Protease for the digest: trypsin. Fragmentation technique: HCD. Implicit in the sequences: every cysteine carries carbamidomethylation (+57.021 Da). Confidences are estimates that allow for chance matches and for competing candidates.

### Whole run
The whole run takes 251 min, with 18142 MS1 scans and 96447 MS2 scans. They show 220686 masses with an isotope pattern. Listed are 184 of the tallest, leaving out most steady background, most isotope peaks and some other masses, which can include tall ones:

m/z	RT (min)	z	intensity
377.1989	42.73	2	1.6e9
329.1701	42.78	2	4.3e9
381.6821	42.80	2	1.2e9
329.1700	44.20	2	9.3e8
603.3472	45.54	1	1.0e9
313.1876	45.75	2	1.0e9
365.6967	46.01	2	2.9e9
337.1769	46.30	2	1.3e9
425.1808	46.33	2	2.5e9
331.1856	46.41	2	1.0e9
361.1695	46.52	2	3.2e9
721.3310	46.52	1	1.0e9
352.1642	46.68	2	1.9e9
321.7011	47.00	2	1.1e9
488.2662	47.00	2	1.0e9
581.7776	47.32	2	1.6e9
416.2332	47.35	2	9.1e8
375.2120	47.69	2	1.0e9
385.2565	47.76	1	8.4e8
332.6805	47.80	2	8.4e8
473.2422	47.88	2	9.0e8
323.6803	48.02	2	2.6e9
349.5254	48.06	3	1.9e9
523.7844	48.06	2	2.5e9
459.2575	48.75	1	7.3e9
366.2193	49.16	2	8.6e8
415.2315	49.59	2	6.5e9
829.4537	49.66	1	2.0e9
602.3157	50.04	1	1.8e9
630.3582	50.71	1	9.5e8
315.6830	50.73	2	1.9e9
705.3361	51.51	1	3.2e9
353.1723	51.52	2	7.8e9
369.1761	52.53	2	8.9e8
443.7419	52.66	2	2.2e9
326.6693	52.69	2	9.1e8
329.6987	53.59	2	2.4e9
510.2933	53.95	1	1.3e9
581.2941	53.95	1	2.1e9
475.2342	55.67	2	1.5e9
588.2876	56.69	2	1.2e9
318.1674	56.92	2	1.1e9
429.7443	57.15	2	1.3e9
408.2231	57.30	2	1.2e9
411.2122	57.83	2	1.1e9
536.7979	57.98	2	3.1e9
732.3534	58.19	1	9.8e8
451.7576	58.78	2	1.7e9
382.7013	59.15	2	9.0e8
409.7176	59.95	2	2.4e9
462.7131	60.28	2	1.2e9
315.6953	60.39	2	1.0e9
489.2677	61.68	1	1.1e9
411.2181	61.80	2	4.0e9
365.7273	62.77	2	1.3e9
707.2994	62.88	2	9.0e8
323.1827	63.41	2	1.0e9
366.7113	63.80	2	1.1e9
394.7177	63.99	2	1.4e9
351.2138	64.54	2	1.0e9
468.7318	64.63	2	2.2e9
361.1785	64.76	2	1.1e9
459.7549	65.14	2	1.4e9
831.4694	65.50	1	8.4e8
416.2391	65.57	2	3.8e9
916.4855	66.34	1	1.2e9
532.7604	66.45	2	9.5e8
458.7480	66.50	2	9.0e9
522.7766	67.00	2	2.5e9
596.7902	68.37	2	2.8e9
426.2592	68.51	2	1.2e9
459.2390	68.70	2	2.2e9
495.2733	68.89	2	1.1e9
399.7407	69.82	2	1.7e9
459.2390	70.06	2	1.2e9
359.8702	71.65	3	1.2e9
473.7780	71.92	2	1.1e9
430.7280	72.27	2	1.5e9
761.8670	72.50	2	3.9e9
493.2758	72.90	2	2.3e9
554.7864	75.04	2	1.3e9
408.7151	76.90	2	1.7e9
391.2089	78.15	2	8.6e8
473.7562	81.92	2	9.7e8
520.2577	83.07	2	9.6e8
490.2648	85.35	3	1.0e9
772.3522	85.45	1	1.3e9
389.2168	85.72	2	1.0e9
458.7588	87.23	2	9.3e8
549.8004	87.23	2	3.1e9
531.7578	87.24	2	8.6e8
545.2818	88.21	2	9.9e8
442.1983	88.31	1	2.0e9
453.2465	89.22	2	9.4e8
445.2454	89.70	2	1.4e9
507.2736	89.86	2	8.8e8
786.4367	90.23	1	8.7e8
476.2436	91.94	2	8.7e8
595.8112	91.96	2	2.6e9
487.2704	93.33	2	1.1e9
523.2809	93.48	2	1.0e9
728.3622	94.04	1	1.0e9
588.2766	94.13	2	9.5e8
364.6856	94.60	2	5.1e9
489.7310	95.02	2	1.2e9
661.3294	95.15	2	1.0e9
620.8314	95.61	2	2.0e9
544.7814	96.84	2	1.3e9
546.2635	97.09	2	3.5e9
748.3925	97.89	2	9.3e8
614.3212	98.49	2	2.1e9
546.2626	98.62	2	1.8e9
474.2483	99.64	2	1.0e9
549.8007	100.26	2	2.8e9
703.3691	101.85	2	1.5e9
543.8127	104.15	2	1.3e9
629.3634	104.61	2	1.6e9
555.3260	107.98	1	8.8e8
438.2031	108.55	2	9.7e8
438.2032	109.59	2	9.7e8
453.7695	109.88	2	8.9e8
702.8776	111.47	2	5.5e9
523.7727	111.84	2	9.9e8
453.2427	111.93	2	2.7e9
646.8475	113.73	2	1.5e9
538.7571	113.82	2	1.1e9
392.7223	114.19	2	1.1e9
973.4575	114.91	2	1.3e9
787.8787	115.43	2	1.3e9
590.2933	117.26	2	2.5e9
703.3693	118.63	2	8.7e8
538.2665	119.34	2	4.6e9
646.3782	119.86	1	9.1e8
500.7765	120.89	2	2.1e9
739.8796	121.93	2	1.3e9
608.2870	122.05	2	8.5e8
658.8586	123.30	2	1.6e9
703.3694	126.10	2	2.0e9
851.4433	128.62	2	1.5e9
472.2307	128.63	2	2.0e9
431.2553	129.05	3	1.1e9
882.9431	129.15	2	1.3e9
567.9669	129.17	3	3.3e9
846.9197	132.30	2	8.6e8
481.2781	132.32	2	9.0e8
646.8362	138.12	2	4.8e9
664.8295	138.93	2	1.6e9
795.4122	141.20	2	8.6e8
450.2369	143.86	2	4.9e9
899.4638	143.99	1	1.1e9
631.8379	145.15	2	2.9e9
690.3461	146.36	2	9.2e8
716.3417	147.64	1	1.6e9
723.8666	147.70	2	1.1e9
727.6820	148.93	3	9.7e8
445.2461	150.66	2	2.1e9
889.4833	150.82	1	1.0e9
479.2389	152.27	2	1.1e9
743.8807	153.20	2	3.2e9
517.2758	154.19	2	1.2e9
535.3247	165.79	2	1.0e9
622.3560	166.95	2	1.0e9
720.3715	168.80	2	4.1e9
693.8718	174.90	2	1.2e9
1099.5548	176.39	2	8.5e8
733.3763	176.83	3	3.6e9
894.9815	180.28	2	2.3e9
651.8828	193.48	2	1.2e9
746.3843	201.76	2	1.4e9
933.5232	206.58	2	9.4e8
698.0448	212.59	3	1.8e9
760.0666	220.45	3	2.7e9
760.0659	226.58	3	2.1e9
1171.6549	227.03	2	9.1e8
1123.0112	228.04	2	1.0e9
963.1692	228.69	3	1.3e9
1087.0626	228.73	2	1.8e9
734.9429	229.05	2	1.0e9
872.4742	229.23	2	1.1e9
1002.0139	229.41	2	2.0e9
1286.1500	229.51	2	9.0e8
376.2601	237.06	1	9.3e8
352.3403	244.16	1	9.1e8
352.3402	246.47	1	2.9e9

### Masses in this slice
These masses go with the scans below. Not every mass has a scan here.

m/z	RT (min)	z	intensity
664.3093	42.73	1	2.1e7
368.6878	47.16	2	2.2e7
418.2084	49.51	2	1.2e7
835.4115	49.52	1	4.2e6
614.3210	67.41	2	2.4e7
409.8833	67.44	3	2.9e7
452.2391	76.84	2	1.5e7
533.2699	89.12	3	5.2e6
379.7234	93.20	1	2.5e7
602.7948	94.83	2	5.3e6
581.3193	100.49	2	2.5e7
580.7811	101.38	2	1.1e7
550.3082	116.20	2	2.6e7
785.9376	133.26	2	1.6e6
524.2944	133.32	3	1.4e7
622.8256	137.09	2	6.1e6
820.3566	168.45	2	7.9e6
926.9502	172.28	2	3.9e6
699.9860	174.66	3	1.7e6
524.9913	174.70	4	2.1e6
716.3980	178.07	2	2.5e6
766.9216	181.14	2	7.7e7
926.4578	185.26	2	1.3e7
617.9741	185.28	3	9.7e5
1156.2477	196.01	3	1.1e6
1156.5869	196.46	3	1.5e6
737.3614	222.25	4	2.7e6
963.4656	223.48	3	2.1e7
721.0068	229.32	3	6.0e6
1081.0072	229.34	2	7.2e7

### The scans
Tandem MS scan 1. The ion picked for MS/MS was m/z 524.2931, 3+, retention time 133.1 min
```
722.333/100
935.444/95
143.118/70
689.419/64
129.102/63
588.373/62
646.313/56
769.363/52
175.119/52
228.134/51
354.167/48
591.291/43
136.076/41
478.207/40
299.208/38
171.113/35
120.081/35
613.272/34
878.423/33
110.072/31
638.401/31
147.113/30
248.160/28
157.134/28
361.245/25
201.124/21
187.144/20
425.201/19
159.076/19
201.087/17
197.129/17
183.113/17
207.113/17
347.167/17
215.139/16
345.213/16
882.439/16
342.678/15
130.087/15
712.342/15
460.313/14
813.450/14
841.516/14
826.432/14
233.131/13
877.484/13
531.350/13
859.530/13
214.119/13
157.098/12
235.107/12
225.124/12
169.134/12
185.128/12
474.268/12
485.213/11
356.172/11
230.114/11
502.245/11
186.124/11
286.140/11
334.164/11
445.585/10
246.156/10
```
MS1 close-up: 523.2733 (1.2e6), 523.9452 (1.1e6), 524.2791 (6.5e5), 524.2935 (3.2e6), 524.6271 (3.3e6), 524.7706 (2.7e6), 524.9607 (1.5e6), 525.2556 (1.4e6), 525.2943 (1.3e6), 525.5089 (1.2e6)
Interpreted peaks:
- 147.113: y1+ +K
- 248.160: y2+ +T
- 361.245: y3+ +L
- 460.313: y4+ +V
- 531.350: y5+ +A
- 588.373: y6+ +G
- 689.419: y7+ +T
- 345.213: y7++
- 859.530: y9+ +GI
- 356.172: b3+ +AFH
- 485.213: b4+ +E
- 613.272: b5+ +Q
- 712.342: b6+ +V
- 769.363: b7+ +G
- 882.439: b8+ +I
- 129.102: y1-H2O+
- 130.087: y1-NH3+
- 841.516: y9-H2O+
- 230.114: int TGA
- 110.072: imm H
- 120.081: imm F
Putative IDs:
- AFHEQVGITGAVLTK 99%
Further peaks fit a co-eluting peptide: LGGVMIMGDR, charge 2, m/z 524.77; its peaks: b2+ 171.113, y1+ 175.119, b3+ 228.134, y3+ 347.167, y4+ 478.207, y5+ 591.291, y6+ 722.333, y8+ 878.423, y9+ 935.444

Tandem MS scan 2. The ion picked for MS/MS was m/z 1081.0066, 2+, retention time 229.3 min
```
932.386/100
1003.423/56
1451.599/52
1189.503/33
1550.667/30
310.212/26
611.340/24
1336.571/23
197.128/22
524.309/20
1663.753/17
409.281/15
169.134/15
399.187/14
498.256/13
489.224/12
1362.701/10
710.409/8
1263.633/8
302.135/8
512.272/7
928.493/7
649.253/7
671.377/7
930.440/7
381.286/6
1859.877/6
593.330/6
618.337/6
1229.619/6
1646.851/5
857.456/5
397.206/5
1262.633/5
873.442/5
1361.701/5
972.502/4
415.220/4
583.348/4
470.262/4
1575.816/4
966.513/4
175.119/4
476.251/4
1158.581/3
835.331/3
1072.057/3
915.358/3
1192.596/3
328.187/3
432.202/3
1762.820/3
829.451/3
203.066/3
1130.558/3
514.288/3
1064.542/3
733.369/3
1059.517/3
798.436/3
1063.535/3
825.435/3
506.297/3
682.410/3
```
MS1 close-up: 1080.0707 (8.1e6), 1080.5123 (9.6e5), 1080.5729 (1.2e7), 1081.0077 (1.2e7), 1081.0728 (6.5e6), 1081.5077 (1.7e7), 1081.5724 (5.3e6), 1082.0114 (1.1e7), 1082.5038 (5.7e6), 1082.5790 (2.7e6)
Interpreted peaks:
- 175.119: y1+ +R
- 432.202: y3+ +PC
- 489.224: y4+ +G
- 649.253: y5+ +C
- 835.331: y6+ +W
- 932.386: y7+ +P
- 1003.423: y8+ +A
- 1189.503: y9+ +W
- 1336.571: y10+ +F
- 1451.599: y11+ +D
- 1550.667: y12+ +V
- 1663.753: y13+ +L
- 1762.820: y14+ +V
- 1859.877: y15+ +P
- 930.440: y15++
- 203.066: b2+ +SD
- 302.135: b3+ +V
- 399.187: b4+ +P
- 498.256: b5+ +V
- 611.340: b6+ +L
- 710.409: b7+ +V
- 825.435: b8+ +D
- 972.502: b9+ +F
- 1158.581: b10+ +W
- 1229.619: b11+ +A
- 915.358: y7-NH3+
- 593.330: b6-H2O+
- 470.262: a5+
- 583.348: a6+
- 682.410: a7+
- 169.134: int VP-CO
- 197.128: int VP
- 310.212: int PVL
- 328.187: int LVD
- 409.281: int VPVL
- 524.309: int PVLVD
- 671.377: int PVLVDF
Putative IDs:
- SDVPVLVDFWAPWCGPCR 99%

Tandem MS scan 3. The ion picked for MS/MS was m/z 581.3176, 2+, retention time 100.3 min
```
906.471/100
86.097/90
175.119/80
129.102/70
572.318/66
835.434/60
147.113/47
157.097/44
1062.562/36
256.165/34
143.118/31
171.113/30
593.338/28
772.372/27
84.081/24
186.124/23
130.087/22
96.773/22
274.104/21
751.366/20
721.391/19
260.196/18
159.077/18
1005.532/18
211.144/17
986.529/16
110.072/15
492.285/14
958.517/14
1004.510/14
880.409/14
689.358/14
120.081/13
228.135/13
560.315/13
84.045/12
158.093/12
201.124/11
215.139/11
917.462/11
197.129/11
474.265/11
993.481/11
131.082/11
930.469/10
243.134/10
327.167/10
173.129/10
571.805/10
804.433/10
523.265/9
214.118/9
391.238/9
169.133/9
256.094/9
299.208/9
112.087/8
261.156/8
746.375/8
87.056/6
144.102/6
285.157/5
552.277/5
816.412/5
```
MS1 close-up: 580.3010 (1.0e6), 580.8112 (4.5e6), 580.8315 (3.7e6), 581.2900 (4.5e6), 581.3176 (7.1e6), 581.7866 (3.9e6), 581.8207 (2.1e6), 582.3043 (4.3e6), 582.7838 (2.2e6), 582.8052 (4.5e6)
Interpreted peaks:
- 147.113: y1+ +K
- 260.196: y2+ +L
- 391.238: y3+ +M
- 492.285: y4+ +T
- 593.338: y5+ +T
- 721.391: y6+ +Q
- 835.434: y7+ +N
- 906.471: y8+ +A
- 1005.532: y9+ +V
- 1062.562: y10+ +G
- 157.097: b2+ +VG
- 256.165: b3+ +V
- 130.087: y1-NH3+
- 552.277: b6-NH3+
- 129.102: a2+
- 572.318: parent-H2O++
- 143.118: int VA-CO
- 171.113: int VA
- 228.135: int GVA
- 285.157: int VAN
- 84.045: imm Q-NH3
- 84.081: imm K-NH3
- 86.097: imm L/I
- 87.056: imm N
Putative IDs:
- VGVANQTTMLK 99%

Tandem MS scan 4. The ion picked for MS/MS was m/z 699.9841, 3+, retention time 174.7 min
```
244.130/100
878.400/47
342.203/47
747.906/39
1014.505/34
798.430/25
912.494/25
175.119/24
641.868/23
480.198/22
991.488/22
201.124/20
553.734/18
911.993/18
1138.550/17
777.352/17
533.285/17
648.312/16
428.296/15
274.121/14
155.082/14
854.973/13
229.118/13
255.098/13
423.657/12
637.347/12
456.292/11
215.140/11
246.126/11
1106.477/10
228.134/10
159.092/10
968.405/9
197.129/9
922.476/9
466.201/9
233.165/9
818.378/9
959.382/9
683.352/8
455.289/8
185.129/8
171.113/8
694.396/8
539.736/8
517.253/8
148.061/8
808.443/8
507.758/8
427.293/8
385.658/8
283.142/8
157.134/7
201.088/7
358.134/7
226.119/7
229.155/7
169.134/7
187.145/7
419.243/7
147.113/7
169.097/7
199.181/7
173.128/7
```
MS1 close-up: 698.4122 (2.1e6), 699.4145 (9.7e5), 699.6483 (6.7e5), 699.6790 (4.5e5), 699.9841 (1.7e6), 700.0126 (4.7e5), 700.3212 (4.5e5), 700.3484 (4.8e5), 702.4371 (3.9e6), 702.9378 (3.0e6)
Interpreted peaks:
- 175.119: y1+ +R
- 419.243: y3+ +PF
- 533.285: y4+ +N
- 648.312: y5+ +D
- 777.352: y6+ +E
- 878.400: y7+ +T
- 991.488: y8+ +L
- 1138.550: y9+ +F
- 358.134: b5++
- 423.657: b6++ +M
- 959.382: b7+ +L
- 480.198: b7++
- 553.734: b8++ +F
Putative IDs:
- KECHCMLFLTEDNPFR as its M+1 isotope 99%

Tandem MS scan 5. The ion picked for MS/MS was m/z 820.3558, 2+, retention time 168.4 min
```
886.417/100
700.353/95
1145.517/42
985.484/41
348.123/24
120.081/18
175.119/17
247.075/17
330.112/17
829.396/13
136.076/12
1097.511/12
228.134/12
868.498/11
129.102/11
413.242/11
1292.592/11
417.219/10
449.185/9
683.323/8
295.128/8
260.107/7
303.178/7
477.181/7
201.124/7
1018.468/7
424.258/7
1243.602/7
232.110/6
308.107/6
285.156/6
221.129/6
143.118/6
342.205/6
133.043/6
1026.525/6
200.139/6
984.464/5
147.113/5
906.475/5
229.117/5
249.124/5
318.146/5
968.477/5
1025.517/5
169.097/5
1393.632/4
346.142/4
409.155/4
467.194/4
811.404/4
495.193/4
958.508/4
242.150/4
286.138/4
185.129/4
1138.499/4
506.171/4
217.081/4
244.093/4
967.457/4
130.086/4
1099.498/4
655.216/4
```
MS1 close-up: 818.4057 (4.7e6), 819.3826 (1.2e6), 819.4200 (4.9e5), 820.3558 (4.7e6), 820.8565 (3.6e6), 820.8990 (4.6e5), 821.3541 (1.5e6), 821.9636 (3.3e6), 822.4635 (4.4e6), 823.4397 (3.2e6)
Interpreted peaks:
- 175.119: y1+ +R
- 303.178: y2+ +Q
- 417.219: y3+ +N
- 700.353: y5+ +PW
- 829.396: y6+ +E
- 886.417: y7+ +G
- 985.484: y8+ +V
- 1145.517: y9+ +C
- 1292.592: y10+ +F
- 1393.632: y11+ +T
- 247.075: b2+ +MD
- 348.123: b3+ +T
- 495.193: b4+ +F
- 655.216: b5+ +C
- 683.323: y5-NH3+
- 330.112: b3-H2O+
- 477.181: b4-H2O+
- 467.194: a4+
- 217.081: int DT
- 221.129: int TF-CO
- 232.110: int CV-CO
- 249.124: int TF
- 260.107: int CV
- 286.138: int VGE
- 308.107: int FC
- 409.155: int TFC
- 120.081: imm F
- 133.043: imm C(cam)
Putative IDs:
- MDTFCVGEPWNQR 99%

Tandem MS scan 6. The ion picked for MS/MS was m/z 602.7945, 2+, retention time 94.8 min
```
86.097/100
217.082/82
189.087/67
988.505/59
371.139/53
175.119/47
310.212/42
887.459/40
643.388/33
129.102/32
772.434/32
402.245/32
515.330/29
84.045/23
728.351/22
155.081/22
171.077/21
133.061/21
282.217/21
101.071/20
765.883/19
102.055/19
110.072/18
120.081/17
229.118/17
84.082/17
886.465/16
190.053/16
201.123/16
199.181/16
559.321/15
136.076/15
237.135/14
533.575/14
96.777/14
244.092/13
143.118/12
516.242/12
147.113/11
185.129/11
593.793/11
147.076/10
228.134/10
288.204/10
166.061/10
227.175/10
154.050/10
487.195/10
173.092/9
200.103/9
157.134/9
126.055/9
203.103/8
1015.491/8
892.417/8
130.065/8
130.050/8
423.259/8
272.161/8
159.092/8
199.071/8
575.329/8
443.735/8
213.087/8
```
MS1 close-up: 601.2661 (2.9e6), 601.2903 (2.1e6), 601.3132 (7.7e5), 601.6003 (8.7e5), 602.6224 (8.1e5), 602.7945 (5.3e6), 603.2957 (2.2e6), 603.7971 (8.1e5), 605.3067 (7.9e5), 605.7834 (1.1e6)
Interpreted peaks:
- 175.119: y1+ +R
- 288.204: y2+ +L
- 402.245: y3+ +N
- 515.330: y4+ +I
- 643.388: y5+ +Q
- 772.434: y6+ +E
- 887.459: y7+ +D
- 988.505: y8+ +T
- 217.082: b2+ +SE
- 199.071: b2-H2O+
- 189.087: a2+
- 593.793: parent-H2O++
- 228.134: int IN
- 84.045: imm E-H2O
- 86.097: imm L/I
- 101.071: imm Q
- 102.055: imm E
Putative IDs:
- SETDEQINLR 99%

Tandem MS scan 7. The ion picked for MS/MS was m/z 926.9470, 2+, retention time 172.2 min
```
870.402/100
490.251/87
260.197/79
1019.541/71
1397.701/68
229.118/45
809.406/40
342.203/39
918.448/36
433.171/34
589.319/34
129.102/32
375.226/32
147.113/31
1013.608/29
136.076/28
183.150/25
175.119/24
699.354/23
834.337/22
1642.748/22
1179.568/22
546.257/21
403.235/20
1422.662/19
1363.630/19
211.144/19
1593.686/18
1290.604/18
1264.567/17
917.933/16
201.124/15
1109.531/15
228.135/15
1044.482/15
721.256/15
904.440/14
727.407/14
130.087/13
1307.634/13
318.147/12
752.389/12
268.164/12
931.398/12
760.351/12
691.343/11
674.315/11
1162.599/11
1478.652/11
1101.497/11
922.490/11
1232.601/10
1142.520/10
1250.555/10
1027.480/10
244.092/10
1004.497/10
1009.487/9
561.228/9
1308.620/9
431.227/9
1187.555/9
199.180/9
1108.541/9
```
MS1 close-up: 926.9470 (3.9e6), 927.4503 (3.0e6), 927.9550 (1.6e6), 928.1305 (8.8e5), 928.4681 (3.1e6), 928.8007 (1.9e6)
Interpreted peaks:
- 147.113: y1+ +K
- 260.197: y2+ +L
- 375.226: y3+ +D
- 490.251: y4+ +N(+0.98)
- 589.319: y5+ +V
- 752.389: y6+ +Y
- 809.406: y7+ +G
- 922.490: y8+ +L
- 1019.541: y9+ +P
- 1179.568: y10+ +C
- 1308.620: y11+ +E
- 1422.662: y12+ +N
- 1642.748: y14+ +GY
- 870.402: y15++ +P
- 211.144: b2+ +LP
- 268.164: b3+ +G
- 431.227: b4+ +Y
- 674.315: b6+ +NE
- 834.337: b7+ +C
- 931.398: b8+ +P
- 1044.482: b9+ +L
- 1101.497: b10+ +G
- 1264.567: b11+ +Y
- 1363.630: b12+ +V
- 1478.652: b13+ +N(+0.98)
- 1593.686: b14+ +D
- 129.102: y1-H2O+
- 130.087: y1-NH3+
- 1290.604: y11-H2O+
- 183.150: a2+
- 403.235: a4+
- 917.933: parent-H2O++
- 201.124: int DL-CO
- 229.118: int DL
- 244.092: int NE
- 318.147: int PGY
- 561.228: int PGYNE
- 136.076: imm Y
Putative IDs:
- LPGYNECPLGYVN(+0.98)DLK 99%

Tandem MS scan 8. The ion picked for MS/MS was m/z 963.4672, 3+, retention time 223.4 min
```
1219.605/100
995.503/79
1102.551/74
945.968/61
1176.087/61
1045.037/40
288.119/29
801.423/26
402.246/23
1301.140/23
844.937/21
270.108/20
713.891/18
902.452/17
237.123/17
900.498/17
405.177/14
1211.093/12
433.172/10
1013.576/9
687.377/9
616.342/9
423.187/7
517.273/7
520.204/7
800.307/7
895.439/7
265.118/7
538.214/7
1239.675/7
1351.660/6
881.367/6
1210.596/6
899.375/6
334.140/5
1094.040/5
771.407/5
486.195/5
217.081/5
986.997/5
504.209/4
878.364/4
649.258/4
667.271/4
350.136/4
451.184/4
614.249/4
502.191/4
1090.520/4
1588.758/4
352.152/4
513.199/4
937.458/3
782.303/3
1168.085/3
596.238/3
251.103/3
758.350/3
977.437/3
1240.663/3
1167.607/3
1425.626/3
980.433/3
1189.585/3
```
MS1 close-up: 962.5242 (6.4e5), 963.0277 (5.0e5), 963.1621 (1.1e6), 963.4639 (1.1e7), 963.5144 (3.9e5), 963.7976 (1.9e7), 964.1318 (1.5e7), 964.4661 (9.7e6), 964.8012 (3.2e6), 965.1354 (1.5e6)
Interpreted peaks: none
Putative IDs: unidentified

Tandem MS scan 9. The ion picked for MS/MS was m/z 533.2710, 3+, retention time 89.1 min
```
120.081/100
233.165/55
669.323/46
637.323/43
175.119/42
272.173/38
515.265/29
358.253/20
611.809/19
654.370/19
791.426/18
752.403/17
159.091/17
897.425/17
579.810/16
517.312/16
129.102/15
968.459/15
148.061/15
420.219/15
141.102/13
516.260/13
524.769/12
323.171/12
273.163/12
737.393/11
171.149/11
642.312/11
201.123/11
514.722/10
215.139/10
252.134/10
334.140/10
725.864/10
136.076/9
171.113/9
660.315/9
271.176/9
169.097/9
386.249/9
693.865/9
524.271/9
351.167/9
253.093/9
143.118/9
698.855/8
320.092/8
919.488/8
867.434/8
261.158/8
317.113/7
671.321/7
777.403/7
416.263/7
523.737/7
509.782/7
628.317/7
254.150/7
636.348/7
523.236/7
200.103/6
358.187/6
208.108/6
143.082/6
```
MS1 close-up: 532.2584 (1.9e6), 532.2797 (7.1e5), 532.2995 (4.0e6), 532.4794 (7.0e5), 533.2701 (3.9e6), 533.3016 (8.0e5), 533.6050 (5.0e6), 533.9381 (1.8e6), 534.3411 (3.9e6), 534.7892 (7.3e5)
Interpreted peaks:
- 175.119: y1+ +R
- 416.263: y4+ +GAL
- 517.312: y5+ +T
- 654.370: y6+ +H
- 791.426: y7+ +H
- 919.488: y8+ +Q
- 509.782: y9++ +V
- 611.809: y11++ +GM(+15.99)
- 669.323: y12++ +D
- 725.864: y13++ +I
- 261.158: b2+ +FI
- 271.176: y2-NH3+
- 579.810: y11-CH4SO++
- 637.323: y12-CH4SO++
- 660.315: y12-H2O++
- 693.865: y13-CH4SO++
- 233.165: a2+
- 320.092: int DGM(+15.99)
- 120.081: imm F
Putative IDs:
- FIDGM(+15.99)VQHHTGALR 99%

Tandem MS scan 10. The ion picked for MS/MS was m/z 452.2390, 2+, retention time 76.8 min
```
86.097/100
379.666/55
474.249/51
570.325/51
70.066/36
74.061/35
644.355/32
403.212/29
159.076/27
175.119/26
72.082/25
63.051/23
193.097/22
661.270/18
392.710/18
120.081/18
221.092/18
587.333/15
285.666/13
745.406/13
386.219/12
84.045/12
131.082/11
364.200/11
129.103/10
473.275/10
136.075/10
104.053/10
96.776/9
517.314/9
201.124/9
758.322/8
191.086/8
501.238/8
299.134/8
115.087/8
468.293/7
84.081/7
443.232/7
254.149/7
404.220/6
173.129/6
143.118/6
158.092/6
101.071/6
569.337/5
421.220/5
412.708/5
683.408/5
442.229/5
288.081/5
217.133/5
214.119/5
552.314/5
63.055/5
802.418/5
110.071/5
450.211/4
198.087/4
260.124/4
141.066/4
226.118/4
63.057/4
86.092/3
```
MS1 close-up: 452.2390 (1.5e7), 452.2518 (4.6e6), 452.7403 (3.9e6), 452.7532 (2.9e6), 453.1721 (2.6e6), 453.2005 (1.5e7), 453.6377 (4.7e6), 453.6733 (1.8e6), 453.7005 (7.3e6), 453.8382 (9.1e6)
Interpreted peaks:
- 175.119: y1+ +R
- 403.212: y3+ +PM
- 474.249: y4+ +A
- 587.333: y5+ +I
- 644.355: y6+ +G
- 745.406: y7+ +T
- 802.418: y8+ +G
- 159.076: b2+ +TG
- 260.124: b3+ +T
- 158.092: y1-NH3+
- 364.200: y7-H2O++
- 392.710: y8-H2O++
- 141.066: b2-H2O+
- 299.134: b4-H2O+
- 74.061: a1+
- 131.082: a2+
- 443.232: parent-H2O++
- 70.066: imm P
- 86.097: imm L/I
- 104.053: imm M
Putative IDs:
- TGTGIAPMR 99%

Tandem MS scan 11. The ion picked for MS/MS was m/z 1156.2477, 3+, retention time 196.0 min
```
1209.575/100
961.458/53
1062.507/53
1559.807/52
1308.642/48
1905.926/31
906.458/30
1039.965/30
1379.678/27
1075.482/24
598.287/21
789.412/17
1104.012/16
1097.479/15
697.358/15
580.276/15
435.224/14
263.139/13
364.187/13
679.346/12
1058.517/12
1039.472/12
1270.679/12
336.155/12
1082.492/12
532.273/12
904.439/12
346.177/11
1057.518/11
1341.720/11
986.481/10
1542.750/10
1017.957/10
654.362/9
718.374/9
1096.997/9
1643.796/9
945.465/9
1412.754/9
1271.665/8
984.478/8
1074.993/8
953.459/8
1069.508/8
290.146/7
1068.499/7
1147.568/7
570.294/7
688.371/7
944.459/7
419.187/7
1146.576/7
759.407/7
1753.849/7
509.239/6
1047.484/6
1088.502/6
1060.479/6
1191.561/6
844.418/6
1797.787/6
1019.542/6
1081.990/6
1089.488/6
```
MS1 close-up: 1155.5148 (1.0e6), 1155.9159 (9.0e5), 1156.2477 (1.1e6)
Interpreted peaks:
- 290.146: y2+ +DR
- 419.187: y3+ +E
- 532.273: y4+ +L
- 718.374: y6+ +SV
- 789.412: y7+ +A
- 904.439: y8+ +D
- 961.458: y9+ +G
- 1062.507: y10+ +T
- 1209.575: y11+ +F
- 1308.642: y12+ +V
- 1379.678: y13+ +A
- 1542.750: y14+ +Y
- 1643.796: y15+ +T
- 1905.926: y17+ +YV
- 953.459: y17++
- 1191.561: y11-H2O+
- 944.459: y17-H2O++
- 263.139: int YV
- 336.155: int TYA
- 346.177: int YVT-H2O
- 364.187: int YVT
- 435.224: int VTYA
Putative IDs:
- MAACLRDMEIVLRYVTYAVFTGDASVLEDR as its M+2 isotope 90%

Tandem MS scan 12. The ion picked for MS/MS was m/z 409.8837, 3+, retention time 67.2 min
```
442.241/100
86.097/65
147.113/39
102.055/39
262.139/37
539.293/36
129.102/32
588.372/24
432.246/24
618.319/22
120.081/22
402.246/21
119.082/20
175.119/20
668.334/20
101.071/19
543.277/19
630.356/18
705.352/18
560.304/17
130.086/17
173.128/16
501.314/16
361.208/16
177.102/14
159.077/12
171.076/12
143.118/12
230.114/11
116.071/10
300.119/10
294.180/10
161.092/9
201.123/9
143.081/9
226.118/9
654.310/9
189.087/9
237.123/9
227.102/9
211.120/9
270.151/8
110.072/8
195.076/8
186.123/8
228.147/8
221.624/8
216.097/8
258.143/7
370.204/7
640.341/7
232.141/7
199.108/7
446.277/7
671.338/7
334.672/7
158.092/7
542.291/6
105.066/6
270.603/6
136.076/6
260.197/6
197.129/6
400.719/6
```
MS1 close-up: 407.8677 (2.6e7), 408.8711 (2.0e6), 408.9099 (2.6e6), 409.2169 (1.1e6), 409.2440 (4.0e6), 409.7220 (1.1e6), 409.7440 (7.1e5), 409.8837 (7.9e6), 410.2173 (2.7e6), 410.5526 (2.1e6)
Interpreted peaks:
- 147.113: y1+ +K
- 262.139: y2+ +D
- 361.208: y3+ +V
- 432.246: y4+ +A
- 560.304: y5+ +Q
- 228.147: b2+ +AR
- 442.241: b4+ +VD
- 221.624: b4++
- 539.293: b5+ +P
- 270.151: b5++
- 668.334: b6+ +E
- 334.672: b6++
- 129.102: y1-H2O+
- 130.086: y1-NH3+
- 542.291: y5-H2O+
- 543.277: y5-NH3+
- 671.338: y6-H2O+
- 211.120: b2-NH3+
- 640.341: a6+
- 101.071: imm Q
- 102.055: imm E
Putative IDs:
- ARVDPEQAVDK 99%

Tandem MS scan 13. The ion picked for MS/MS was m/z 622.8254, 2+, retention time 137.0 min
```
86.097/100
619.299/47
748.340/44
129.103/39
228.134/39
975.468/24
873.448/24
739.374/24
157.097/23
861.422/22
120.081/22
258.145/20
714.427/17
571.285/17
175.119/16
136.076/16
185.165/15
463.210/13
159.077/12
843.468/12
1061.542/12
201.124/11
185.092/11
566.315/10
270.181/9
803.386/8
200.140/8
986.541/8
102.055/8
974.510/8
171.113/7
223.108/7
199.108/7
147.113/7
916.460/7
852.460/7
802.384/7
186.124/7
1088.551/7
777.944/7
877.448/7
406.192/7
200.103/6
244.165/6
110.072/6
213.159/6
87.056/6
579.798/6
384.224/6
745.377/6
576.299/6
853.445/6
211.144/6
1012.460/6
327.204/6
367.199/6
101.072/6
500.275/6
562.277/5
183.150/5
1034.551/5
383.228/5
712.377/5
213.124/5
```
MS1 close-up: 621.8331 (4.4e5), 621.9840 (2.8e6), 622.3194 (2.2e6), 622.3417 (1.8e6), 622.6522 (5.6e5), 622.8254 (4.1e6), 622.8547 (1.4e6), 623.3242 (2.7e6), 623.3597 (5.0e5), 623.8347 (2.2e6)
Interpreted peaks:
- 175.119: y1+ +R
- 463.210: y3+ +QC
- 562.277: y4+ +V
- 619.299: y5+ +G
- 748.340: y6+ +E
- 861.422: y7+ +L
- 975.468: y8+ +N
- 1088.551: y9+ +L
- 157.097: b2+ +GV
- 270.181: b3+ +L
- 384.224: b4+ +N
- 367.199: b4-NH3+
- 129.103: a2+
- 185.165: int VL-CO
- 200.140: int LN-CO
- 213.159: int VL
- 228.134: int LN
- 327.204: int VLN
- 86.097: imm L/I
- 87.056: imm N
- 101.072: imm Q
- 102.055: imm E
Putative IDs:
- GVLNLEGVQCR 99%

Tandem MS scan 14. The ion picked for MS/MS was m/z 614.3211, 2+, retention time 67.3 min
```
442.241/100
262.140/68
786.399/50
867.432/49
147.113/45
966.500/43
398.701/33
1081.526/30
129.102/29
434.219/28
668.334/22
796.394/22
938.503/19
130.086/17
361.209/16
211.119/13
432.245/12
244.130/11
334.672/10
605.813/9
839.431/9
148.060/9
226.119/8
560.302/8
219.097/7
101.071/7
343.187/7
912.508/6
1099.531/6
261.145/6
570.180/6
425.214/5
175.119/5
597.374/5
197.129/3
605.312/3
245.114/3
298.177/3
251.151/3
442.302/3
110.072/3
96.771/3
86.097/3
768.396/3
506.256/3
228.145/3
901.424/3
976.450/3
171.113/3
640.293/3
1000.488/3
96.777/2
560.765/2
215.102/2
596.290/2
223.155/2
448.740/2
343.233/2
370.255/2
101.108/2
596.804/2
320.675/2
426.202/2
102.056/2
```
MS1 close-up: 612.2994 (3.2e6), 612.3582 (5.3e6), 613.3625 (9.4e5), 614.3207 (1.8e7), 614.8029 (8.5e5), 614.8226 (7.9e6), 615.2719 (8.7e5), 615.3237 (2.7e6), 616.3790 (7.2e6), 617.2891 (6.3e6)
Same neutral mass as scan 12, in a different charge state and at about the same time. The peaks in common include that scan's b4+, b6+, b6++, y1+, y2+, y3+, y4+ and y5+.
Interpreted peaks:
- 147.113: y1+ +K
- 262.140: y2+ +D
- 361.209: y3+ +V
- 432.245: y4+ +A
- 560.302: y5+ +Q
- 786.399: y7+ +PE
- 901.424: y8+ +D
- 1000.488: y9+ +V
- 228.145: b2+ +AR
- 442.241: b4+ +VD
- 668.334: b6+ +PE
- 334.672: b6++
- 796.394: b7+ +Q
- 398.701: b7++
- 867.432: b8+ +A
- 434.219: b8++
- 966.500: b9+ +V
- 1081.526: b10+ +D
- 129.102: y1-H2O+
- 130.086: y1-NH3+
- 244.130: y2-H2O+
- 245.114: y2-NH3+
- 211.119: b2-NH3+
- 425.214: b4-NH3+
- 261.145: b5-H2O++
- 768.396: a7+
- 839.431: a8+
- 938.503: a9+
- 605.312: parent-H2O++
- 171.113: int AV
- 215.102: int VD
- 426.202: int PEQA
- 640.293: int PEQAVD
- 101.071: imm Q
- 101.108: imm K
- 102.056: imm E
Putative IDs:
- ARVDPEQAVDK 99%

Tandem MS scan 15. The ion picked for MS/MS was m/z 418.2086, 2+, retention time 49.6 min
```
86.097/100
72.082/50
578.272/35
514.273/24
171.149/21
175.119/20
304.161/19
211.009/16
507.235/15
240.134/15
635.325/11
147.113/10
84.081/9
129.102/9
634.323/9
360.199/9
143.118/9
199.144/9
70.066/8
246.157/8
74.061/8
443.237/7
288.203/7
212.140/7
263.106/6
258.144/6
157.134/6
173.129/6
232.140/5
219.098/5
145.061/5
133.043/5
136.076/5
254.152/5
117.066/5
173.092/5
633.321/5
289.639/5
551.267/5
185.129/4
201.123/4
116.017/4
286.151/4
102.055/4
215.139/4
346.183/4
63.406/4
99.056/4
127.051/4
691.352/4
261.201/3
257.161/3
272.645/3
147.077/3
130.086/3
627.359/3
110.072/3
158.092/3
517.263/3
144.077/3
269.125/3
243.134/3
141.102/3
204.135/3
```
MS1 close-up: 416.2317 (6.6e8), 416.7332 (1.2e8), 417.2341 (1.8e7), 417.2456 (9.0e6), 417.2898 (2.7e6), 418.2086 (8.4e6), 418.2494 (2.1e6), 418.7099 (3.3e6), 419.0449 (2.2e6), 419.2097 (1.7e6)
Interpreted peaks:
- 175.119: y1+ +R
- 232.140: y2+ +G
- 360.199: y3+ +Q
- 507.235: y4+ +M(+15.99)
- 578.272: y5+ +A
- 289.639: y5++
- 691.352: y6+ +I
- 346.183: y6++
- 145.061: b2+ +GS
- 258.144: b3+ +I
- 158.092: y1-NH3+
- 443.237: y4-CH4SO+
- 514.273: y5-CH4SO+
- 627.359: y6-CH4SO+
- 127.051: b2-H2O+
- 240.134: b3-H2O+
- 117.066: a2+
- 86.097: imm L/I
Putative IDs:
- GSIAM(+15.99)QGR 99%

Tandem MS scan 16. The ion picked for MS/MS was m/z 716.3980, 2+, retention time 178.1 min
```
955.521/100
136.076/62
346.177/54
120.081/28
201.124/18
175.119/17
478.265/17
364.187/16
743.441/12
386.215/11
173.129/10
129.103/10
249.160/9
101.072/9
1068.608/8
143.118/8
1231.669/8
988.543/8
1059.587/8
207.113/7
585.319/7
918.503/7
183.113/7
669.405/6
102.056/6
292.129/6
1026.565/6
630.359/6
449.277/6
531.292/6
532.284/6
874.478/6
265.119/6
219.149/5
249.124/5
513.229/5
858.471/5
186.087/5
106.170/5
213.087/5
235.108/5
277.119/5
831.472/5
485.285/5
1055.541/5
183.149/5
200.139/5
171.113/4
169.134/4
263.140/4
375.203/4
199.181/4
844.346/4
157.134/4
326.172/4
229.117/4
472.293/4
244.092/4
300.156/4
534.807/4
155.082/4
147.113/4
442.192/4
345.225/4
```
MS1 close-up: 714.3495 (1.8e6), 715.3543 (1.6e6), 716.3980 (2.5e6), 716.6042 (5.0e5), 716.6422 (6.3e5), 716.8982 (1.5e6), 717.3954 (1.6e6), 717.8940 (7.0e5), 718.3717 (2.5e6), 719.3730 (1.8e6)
Interpreted peaks:
- 175.119: y1+ +R
- 531.292: y4+ +EVQ
- 630.359: y5+ +V
- 743.441: y6+ +L
- 858.471: y7+ +D
- 955.521: y8+ +P
- 478.265: y8++
- 1068.608: y9+ +L
- 534.807: y9++
- 1231.669: y10+ +Y
- 201.124: b2+ +VT
- 364.187: b3+ +Y
- 183.113: b2-H2O+
- 346.177: b3-H2O+
- 173.129: a2+
- 213.087: int PD
- 229.117: int DL
- 265.119: int TY
- 326.172: int LPD
- 101.072: imm Q
- 102.056: imm E
- 136.076: imm Y
Putative IDs:
- VTYLPDLVEVQR 99%

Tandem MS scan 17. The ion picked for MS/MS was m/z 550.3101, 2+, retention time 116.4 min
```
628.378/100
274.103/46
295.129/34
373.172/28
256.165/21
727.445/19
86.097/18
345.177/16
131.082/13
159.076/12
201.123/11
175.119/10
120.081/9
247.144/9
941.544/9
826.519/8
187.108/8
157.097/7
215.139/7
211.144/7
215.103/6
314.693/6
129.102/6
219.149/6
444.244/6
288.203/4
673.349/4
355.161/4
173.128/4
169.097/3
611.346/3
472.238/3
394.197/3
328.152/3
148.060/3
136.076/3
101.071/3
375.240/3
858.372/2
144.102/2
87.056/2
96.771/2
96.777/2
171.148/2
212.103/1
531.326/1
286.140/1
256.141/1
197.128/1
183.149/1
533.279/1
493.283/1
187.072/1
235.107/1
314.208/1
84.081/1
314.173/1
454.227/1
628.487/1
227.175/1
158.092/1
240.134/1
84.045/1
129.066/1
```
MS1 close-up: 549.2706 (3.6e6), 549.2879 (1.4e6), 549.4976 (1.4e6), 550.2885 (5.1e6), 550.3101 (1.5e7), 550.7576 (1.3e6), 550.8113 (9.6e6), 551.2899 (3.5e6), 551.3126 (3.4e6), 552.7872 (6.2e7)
Interpreted peaks:
- 175.119: y1+ +R
- 531.326: y5+
- 628.378: y6+ +P
- 314.693: y6++
- 727.445: y7+ +V
- 826.519: y8+ +V
- 941.544: y9+ +D
- 159.076: b2+ +SA
- 274.103: b3+ +D
- 373.172: b4+ +V
- 472.238: b5+ +V
- 158.092: y1-NH3+
- 611.346: y6-NH3+
- 355.161: b4-H2O+
- 454.227: b5-H2O+
- 131.082: a2+
- 345.177: a4+
- 444.244: a5+
- 169.097: int PA
- 187.072: int AD
- 187.108: int DV-CO
- 197.128: int VP
- 215.103: int DV
- 215.139: int LT
- 286.140: int ADV
- 314.173: int DVV
- 86.097: imm L/I
Putative IDs:
- SADVVPALTAR 99%

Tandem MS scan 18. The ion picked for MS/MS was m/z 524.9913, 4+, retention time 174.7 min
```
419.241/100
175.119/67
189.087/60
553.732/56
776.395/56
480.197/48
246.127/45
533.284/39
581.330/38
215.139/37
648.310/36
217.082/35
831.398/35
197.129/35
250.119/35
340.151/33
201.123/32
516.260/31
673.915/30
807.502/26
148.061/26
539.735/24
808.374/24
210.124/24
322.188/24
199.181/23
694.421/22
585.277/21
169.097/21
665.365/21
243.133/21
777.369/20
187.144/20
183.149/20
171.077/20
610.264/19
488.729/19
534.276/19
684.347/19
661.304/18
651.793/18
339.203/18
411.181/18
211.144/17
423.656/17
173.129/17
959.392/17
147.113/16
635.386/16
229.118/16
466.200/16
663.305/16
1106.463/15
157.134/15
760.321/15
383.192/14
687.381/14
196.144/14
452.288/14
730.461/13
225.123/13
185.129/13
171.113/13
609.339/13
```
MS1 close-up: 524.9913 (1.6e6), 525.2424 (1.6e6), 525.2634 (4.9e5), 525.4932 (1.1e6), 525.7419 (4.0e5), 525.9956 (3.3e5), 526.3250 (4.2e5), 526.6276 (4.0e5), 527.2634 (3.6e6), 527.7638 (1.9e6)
Interpreted peaks:
- 175.119: y1+ +R
- 322.188: y2+ +F
- 419.241: y3+ +P
- 210.124: y3++
- 533.284: y4+ +N
- 648.310: y5+ +D
- 423.656: b6++
- 959.392: b7+ +L
- 480.197: b7++
- 1106.463: b8+ +F
- 553.732: b8++
- 516.260: y4-NH3+
- 760.321: y6-NH3+
- 651.793: b10-H2O++
Putative IDs:
- KECHCMLFLTEDNPFR 99%

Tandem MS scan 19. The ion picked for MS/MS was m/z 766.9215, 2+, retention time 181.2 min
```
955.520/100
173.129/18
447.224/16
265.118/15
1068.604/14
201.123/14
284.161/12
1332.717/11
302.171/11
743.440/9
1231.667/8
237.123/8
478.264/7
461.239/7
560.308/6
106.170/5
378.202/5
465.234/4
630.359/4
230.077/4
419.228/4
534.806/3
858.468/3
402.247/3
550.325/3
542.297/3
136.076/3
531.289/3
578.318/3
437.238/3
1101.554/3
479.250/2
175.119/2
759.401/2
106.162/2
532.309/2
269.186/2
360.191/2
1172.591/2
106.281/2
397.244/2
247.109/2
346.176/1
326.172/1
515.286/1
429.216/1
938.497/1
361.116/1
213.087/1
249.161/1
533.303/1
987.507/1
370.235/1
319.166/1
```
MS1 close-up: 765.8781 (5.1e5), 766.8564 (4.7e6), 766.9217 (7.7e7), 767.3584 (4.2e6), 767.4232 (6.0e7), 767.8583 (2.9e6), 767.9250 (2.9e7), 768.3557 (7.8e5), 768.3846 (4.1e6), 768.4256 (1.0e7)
Compared with scan 16, the neutral mass is about 101.05 Da heavier. Shared peaks include that scan's y5+, y6+, y7+, y8+, y8++, y9+, y9++ and y10+. Shifted by that mass: that scan's b2+ to 302.171 (b3+ here), b3+ to 465.234 (b4+ here).
Interpreted peaks:
- 175.119: y1+ +R
- 402.247: y3+ +VQ
- 531.289: y4+ +E
- 630.359: y5+ +V
- 743.440: y6+ +L
- 858.468: y7+ +D
- 955.520: y8+ +P
- 478.264: y8++
- 1068.604: y9+ +L
- 534.806: y9++
- 1231.667: y10+ +Y
- 1332.717: y11+ +T
- 201.123: b2+ +TV
- 302.171: b3+ +T
- 465.234: b4+ +Y
- 578.318: b5+ +L
- 938.497: y8-NH3+
- 284.161: b3-H2O+
- 447.224: b4-H2O+
- 560.308: b5-H2O+
- 173.129: a2+
- 437.238: a4+
- 550.325: a5+
- 213.087: int PD
- 237.123: int TY-CO
- 247.109: int TY-H2O
- 265.118: int TY
- 326.172: int LPD
- 360.191: int TYL-H2O
- 378.202: int TYL
- 136.076: imm Y
Putative IDs:
- TVTYLPDLVEVQR 99%

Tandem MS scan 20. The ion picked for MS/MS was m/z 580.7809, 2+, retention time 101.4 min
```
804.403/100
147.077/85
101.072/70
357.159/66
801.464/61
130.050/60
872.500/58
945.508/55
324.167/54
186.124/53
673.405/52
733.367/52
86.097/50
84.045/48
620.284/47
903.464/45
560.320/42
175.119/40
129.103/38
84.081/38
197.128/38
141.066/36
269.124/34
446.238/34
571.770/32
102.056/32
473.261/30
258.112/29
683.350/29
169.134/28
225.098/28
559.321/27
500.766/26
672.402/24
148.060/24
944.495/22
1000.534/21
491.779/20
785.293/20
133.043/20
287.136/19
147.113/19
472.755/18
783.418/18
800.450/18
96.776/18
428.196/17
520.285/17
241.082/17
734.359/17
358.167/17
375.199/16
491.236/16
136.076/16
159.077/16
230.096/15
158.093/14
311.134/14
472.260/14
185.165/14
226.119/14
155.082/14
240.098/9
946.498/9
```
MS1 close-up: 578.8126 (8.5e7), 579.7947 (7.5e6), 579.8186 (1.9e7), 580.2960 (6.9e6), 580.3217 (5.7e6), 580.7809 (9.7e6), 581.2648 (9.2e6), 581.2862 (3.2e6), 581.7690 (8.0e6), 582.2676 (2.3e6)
Interpreted peaks:
- 175.119: y1+ +R
- 491.236: y4+ +QGM
- 620.284: y5+ +E
- 733.367: y6+ +I
- 804.403: y7+ +A
- 903.464: y8+ +V
- 500.766: y9++ +P
- 357.159: b3+ +CPV
- 428.196: b4+ +A
- 158.093: y1-NH3+
- 133.043: a1+
- 230.096: a2+
- 571.770: parent-H2O++
- 84.045: imm E-H2O
- 86.097: imm L/I
- 101.072: imm Q
- 102.056: imm E
Putative IDs:
- CPVAIEQGMR 99%

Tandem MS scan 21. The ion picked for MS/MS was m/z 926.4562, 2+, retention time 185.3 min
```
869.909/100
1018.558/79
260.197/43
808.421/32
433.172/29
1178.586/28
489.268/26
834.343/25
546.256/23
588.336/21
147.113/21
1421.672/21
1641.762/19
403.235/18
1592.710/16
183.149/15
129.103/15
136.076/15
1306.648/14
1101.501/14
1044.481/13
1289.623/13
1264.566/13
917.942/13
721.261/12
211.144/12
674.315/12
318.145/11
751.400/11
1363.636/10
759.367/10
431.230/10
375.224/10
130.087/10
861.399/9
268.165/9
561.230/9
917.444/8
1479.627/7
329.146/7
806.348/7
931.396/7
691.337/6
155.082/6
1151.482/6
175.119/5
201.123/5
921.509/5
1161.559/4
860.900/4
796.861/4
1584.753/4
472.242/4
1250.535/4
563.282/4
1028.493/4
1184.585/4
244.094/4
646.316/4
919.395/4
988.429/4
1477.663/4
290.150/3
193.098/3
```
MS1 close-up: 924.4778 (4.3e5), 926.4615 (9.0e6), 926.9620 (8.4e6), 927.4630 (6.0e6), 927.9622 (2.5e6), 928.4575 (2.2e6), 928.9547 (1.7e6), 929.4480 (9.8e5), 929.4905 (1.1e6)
Against scan 7, this peptide measures about 0.98 Da lighter. Shared peaks include scan 7's b8+, b9+, b10+, b11+, b12+, y1+, y2+ and y3+. Shifted by that mass: that scan's b14+ to 1592.710, y4+ to 489.268, y5+ to 588.336, y6+ to 751.400, y7+ to 808.421.
Interpreted peaks:
- 147.113: y1+ +K
- 260.197: y2+ +L
- 375.224: y3+ +D
- 489.268: y4+ +N
- 588.336: y5+ +V
- 751.400: y6+ +Y
- 808.421: y7+ +G
- 921.509: y8+ +L
- 1018.558: y9+ +P
- 1178.586: y10+ +C
- 1421.672: y12+ +NE
- 1641.762: y14+ +GY
- 869.909: y15++ +P
- 211.144: b2+ +LP
- 268.165: b3+ +G
- 431.230: b4+ +Y
- 674.315: b6+ +NE
- 834.343: b7+ +C
- 931.396: b8+ +P
- 1044.481: b9+ +L
- 1101.501: b10+ +G
- 1264.566: b11+ +Y
- 1363.636: b12+ +V
- 1592.710: b14+ +ND
- 129.103: y1-H2O+
- 130.087: y1-NH3+
- 472.242: y4-NH3+
- 1161.559: y10-NH3+
- 1289.623: y11-H2O+
- 860.900: y15-H2O++
- 861.399: y15-NH3++
- 183.149: a2+
- 403.235: a4+
- 646.316: a6+
- 806.348: a7+
- 917.444: parent-H2O++
- 917.942: parent-NH3++
- 155.082: int PG
- 244.094: int NE
- 318.145: int PGY
- 329.146: int VND
- 561.230: int PGYNE
- 721.261: int PGYNEC
- 136.076: imm Y
Putative IDs:
- LPGYNECPLGYVNDLK 99%

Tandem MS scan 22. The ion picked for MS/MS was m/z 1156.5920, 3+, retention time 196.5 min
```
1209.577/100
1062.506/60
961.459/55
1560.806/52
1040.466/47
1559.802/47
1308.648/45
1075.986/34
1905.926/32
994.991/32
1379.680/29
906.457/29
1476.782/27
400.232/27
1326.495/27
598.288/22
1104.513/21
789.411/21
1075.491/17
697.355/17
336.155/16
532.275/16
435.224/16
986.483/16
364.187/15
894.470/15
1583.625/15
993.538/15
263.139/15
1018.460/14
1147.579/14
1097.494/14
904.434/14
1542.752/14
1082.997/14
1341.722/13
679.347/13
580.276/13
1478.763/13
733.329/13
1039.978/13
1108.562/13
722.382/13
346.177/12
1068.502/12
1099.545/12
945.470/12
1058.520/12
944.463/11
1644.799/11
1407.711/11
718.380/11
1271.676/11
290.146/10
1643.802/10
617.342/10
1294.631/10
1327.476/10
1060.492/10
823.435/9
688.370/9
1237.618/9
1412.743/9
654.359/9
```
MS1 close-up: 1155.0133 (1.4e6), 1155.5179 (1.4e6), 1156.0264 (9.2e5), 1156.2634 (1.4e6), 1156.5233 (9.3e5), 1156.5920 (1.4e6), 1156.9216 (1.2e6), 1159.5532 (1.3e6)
Interpreted peaks:
- 290.146: y2+ +DR
- 532.275: y4+ +LE
- 718.380: y6+ +SV
- 789.411: y7+ +A
- 904.434: y8+ +D
- 961.459: y9+ +G
- 1062.506: y10+ +T
- 1209.577: y11+ +F
- 1308.648: y12+ +V
- 1379.680: y13+ +A
- 1542.752: y14+ +Y
- 1643.802: y15+ +T
- 1905.926: y17+ +YV
- 1559.802: b13+
- 944.463: y17-H2O++
- 336.155: int TYA
- 346.177: int YVT-H2O
- 364.187: int YVT
- 435.224: int VTYA
- 1560.806: b13+ 13C
- 1644.799: y15+ 13C
Putative IDs:
- MAACLRDMEIVLRYVTYAVFTGDASVLEDR as its M+3 isotope 90%

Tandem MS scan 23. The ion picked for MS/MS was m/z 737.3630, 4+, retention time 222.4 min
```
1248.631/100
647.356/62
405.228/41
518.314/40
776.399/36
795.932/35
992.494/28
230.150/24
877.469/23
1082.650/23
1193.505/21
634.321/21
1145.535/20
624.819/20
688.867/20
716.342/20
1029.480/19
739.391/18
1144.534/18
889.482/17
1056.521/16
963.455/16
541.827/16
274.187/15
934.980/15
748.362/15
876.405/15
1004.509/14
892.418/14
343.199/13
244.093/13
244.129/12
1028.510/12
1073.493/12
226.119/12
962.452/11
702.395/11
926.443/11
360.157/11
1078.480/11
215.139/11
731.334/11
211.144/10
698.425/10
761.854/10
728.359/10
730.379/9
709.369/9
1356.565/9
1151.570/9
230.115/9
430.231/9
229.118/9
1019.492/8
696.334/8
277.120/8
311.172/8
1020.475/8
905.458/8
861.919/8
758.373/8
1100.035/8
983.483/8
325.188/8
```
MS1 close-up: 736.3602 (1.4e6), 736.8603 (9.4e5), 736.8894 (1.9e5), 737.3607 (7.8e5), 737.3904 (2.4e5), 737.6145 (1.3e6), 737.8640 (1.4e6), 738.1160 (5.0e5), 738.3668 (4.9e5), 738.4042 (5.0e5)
Interpreted peaks:
- 274.187: y2+ +VR
- 405.228: y3+ +M
- 518.314: y4+ +L
- 647.356: y5+ +E
- 776.399: y6+ +E
- 889.482: y7+ +L
- 1004.509: y8+ +D
- 1151.570: y9+ +F
- 1248.631: y10+ +P
- 624.819: y10++
- 688.867: y11++ +K
- 739.391: y12++ +T
- 795.932: y13++ +L
- 877.469: y14++ +Y
- 934.980: y15++ +D
- 992.494: y16++ +D
- 1056.521: y18++ +GA
- 1100.035: y19++ +S
- 244.129: b2+ +DK
- 343.199: b3+ +V
- 430.231: b4+ +S
- 634.321: b6+ +GF
- 748.362: b7+ +N
- 892.418: b9+ +SG
- 963.455: b10+ +A
- 1078.480: b11+ +D
- 1193.505: b12+ +D
- 1356.565: b13+ +Y
- 1029.480: b19++
- 730.379: y12-H2O++
- 983.483: y16-H2O++
- 1019.492: y17-NH3++
- 226.119: b2-H2O+
- 325.188: b3-H2O+
- 731.334: b7-NH3+
- 1020.475: b19-H2O++
- 215.139: int LT
- 229.118: int DL
- 230.150: int TK
- 244.093: int GAD
- 360.157: int PFD
Putative IDs:
- DKVSGFNSGADDYLTKPFDLEELMVR 99%

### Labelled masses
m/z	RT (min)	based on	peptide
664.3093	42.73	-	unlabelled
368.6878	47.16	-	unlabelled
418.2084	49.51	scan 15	GSIAM(+15.99)QGR
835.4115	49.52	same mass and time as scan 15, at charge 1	GSIAM(+15.99)QGR
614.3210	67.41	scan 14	ARVDPEQAVDK
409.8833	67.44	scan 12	ARVDPEQAVDK
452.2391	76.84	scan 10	TGTGIAPMR
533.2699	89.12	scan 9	FIDGM(+15.99)VQHHTGALR
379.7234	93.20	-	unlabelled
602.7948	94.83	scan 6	SETDEQINLR
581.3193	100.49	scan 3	VGVANQTTMLK
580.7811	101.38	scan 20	CPVAIEQGMR
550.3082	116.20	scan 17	SADVVPALTAR
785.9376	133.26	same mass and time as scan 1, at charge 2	AFHEQVGITGAVLTK
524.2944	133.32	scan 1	AFHEQVGITGAVLTK
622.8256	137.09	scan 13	GVLNLEGVQCR
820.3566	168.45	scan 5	MDTFCVGEPWNQR
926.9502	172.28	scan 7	LPGYNECPLGYVN(+0.98)DLK
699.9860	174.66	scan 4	KECHCMLFLTEDNPFR as its M+1 isotope
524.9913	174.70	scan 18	KECHCMLFLTEDNPFR
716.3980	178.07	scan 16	VTYLPDLVEVQR
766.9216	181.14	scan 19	TVTYLPDLVEVQR
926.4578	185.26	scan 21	LPGYNECPLGYVNDLK
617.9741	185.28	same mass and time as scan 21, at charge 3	LPGYNECPLGYVNDLK
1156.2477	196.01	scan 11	MAACLRDMEIVLRYVTYAVFTGDASVLEDR as its M+2 isotope
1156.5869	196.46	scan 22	MAACLRDMEIVLRYVTYAVFTGDASVLEDR as its M+3 isotope
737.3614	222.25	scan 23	DKVSGFNSGADDYLTKPFDLEELMVR
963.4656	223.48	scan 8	unlabelled
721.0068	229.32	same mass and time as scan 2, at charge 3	SDVPVLVDFWAPWCGPCR
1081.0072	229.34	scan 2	SDVPVLVDFWAPWCGPCR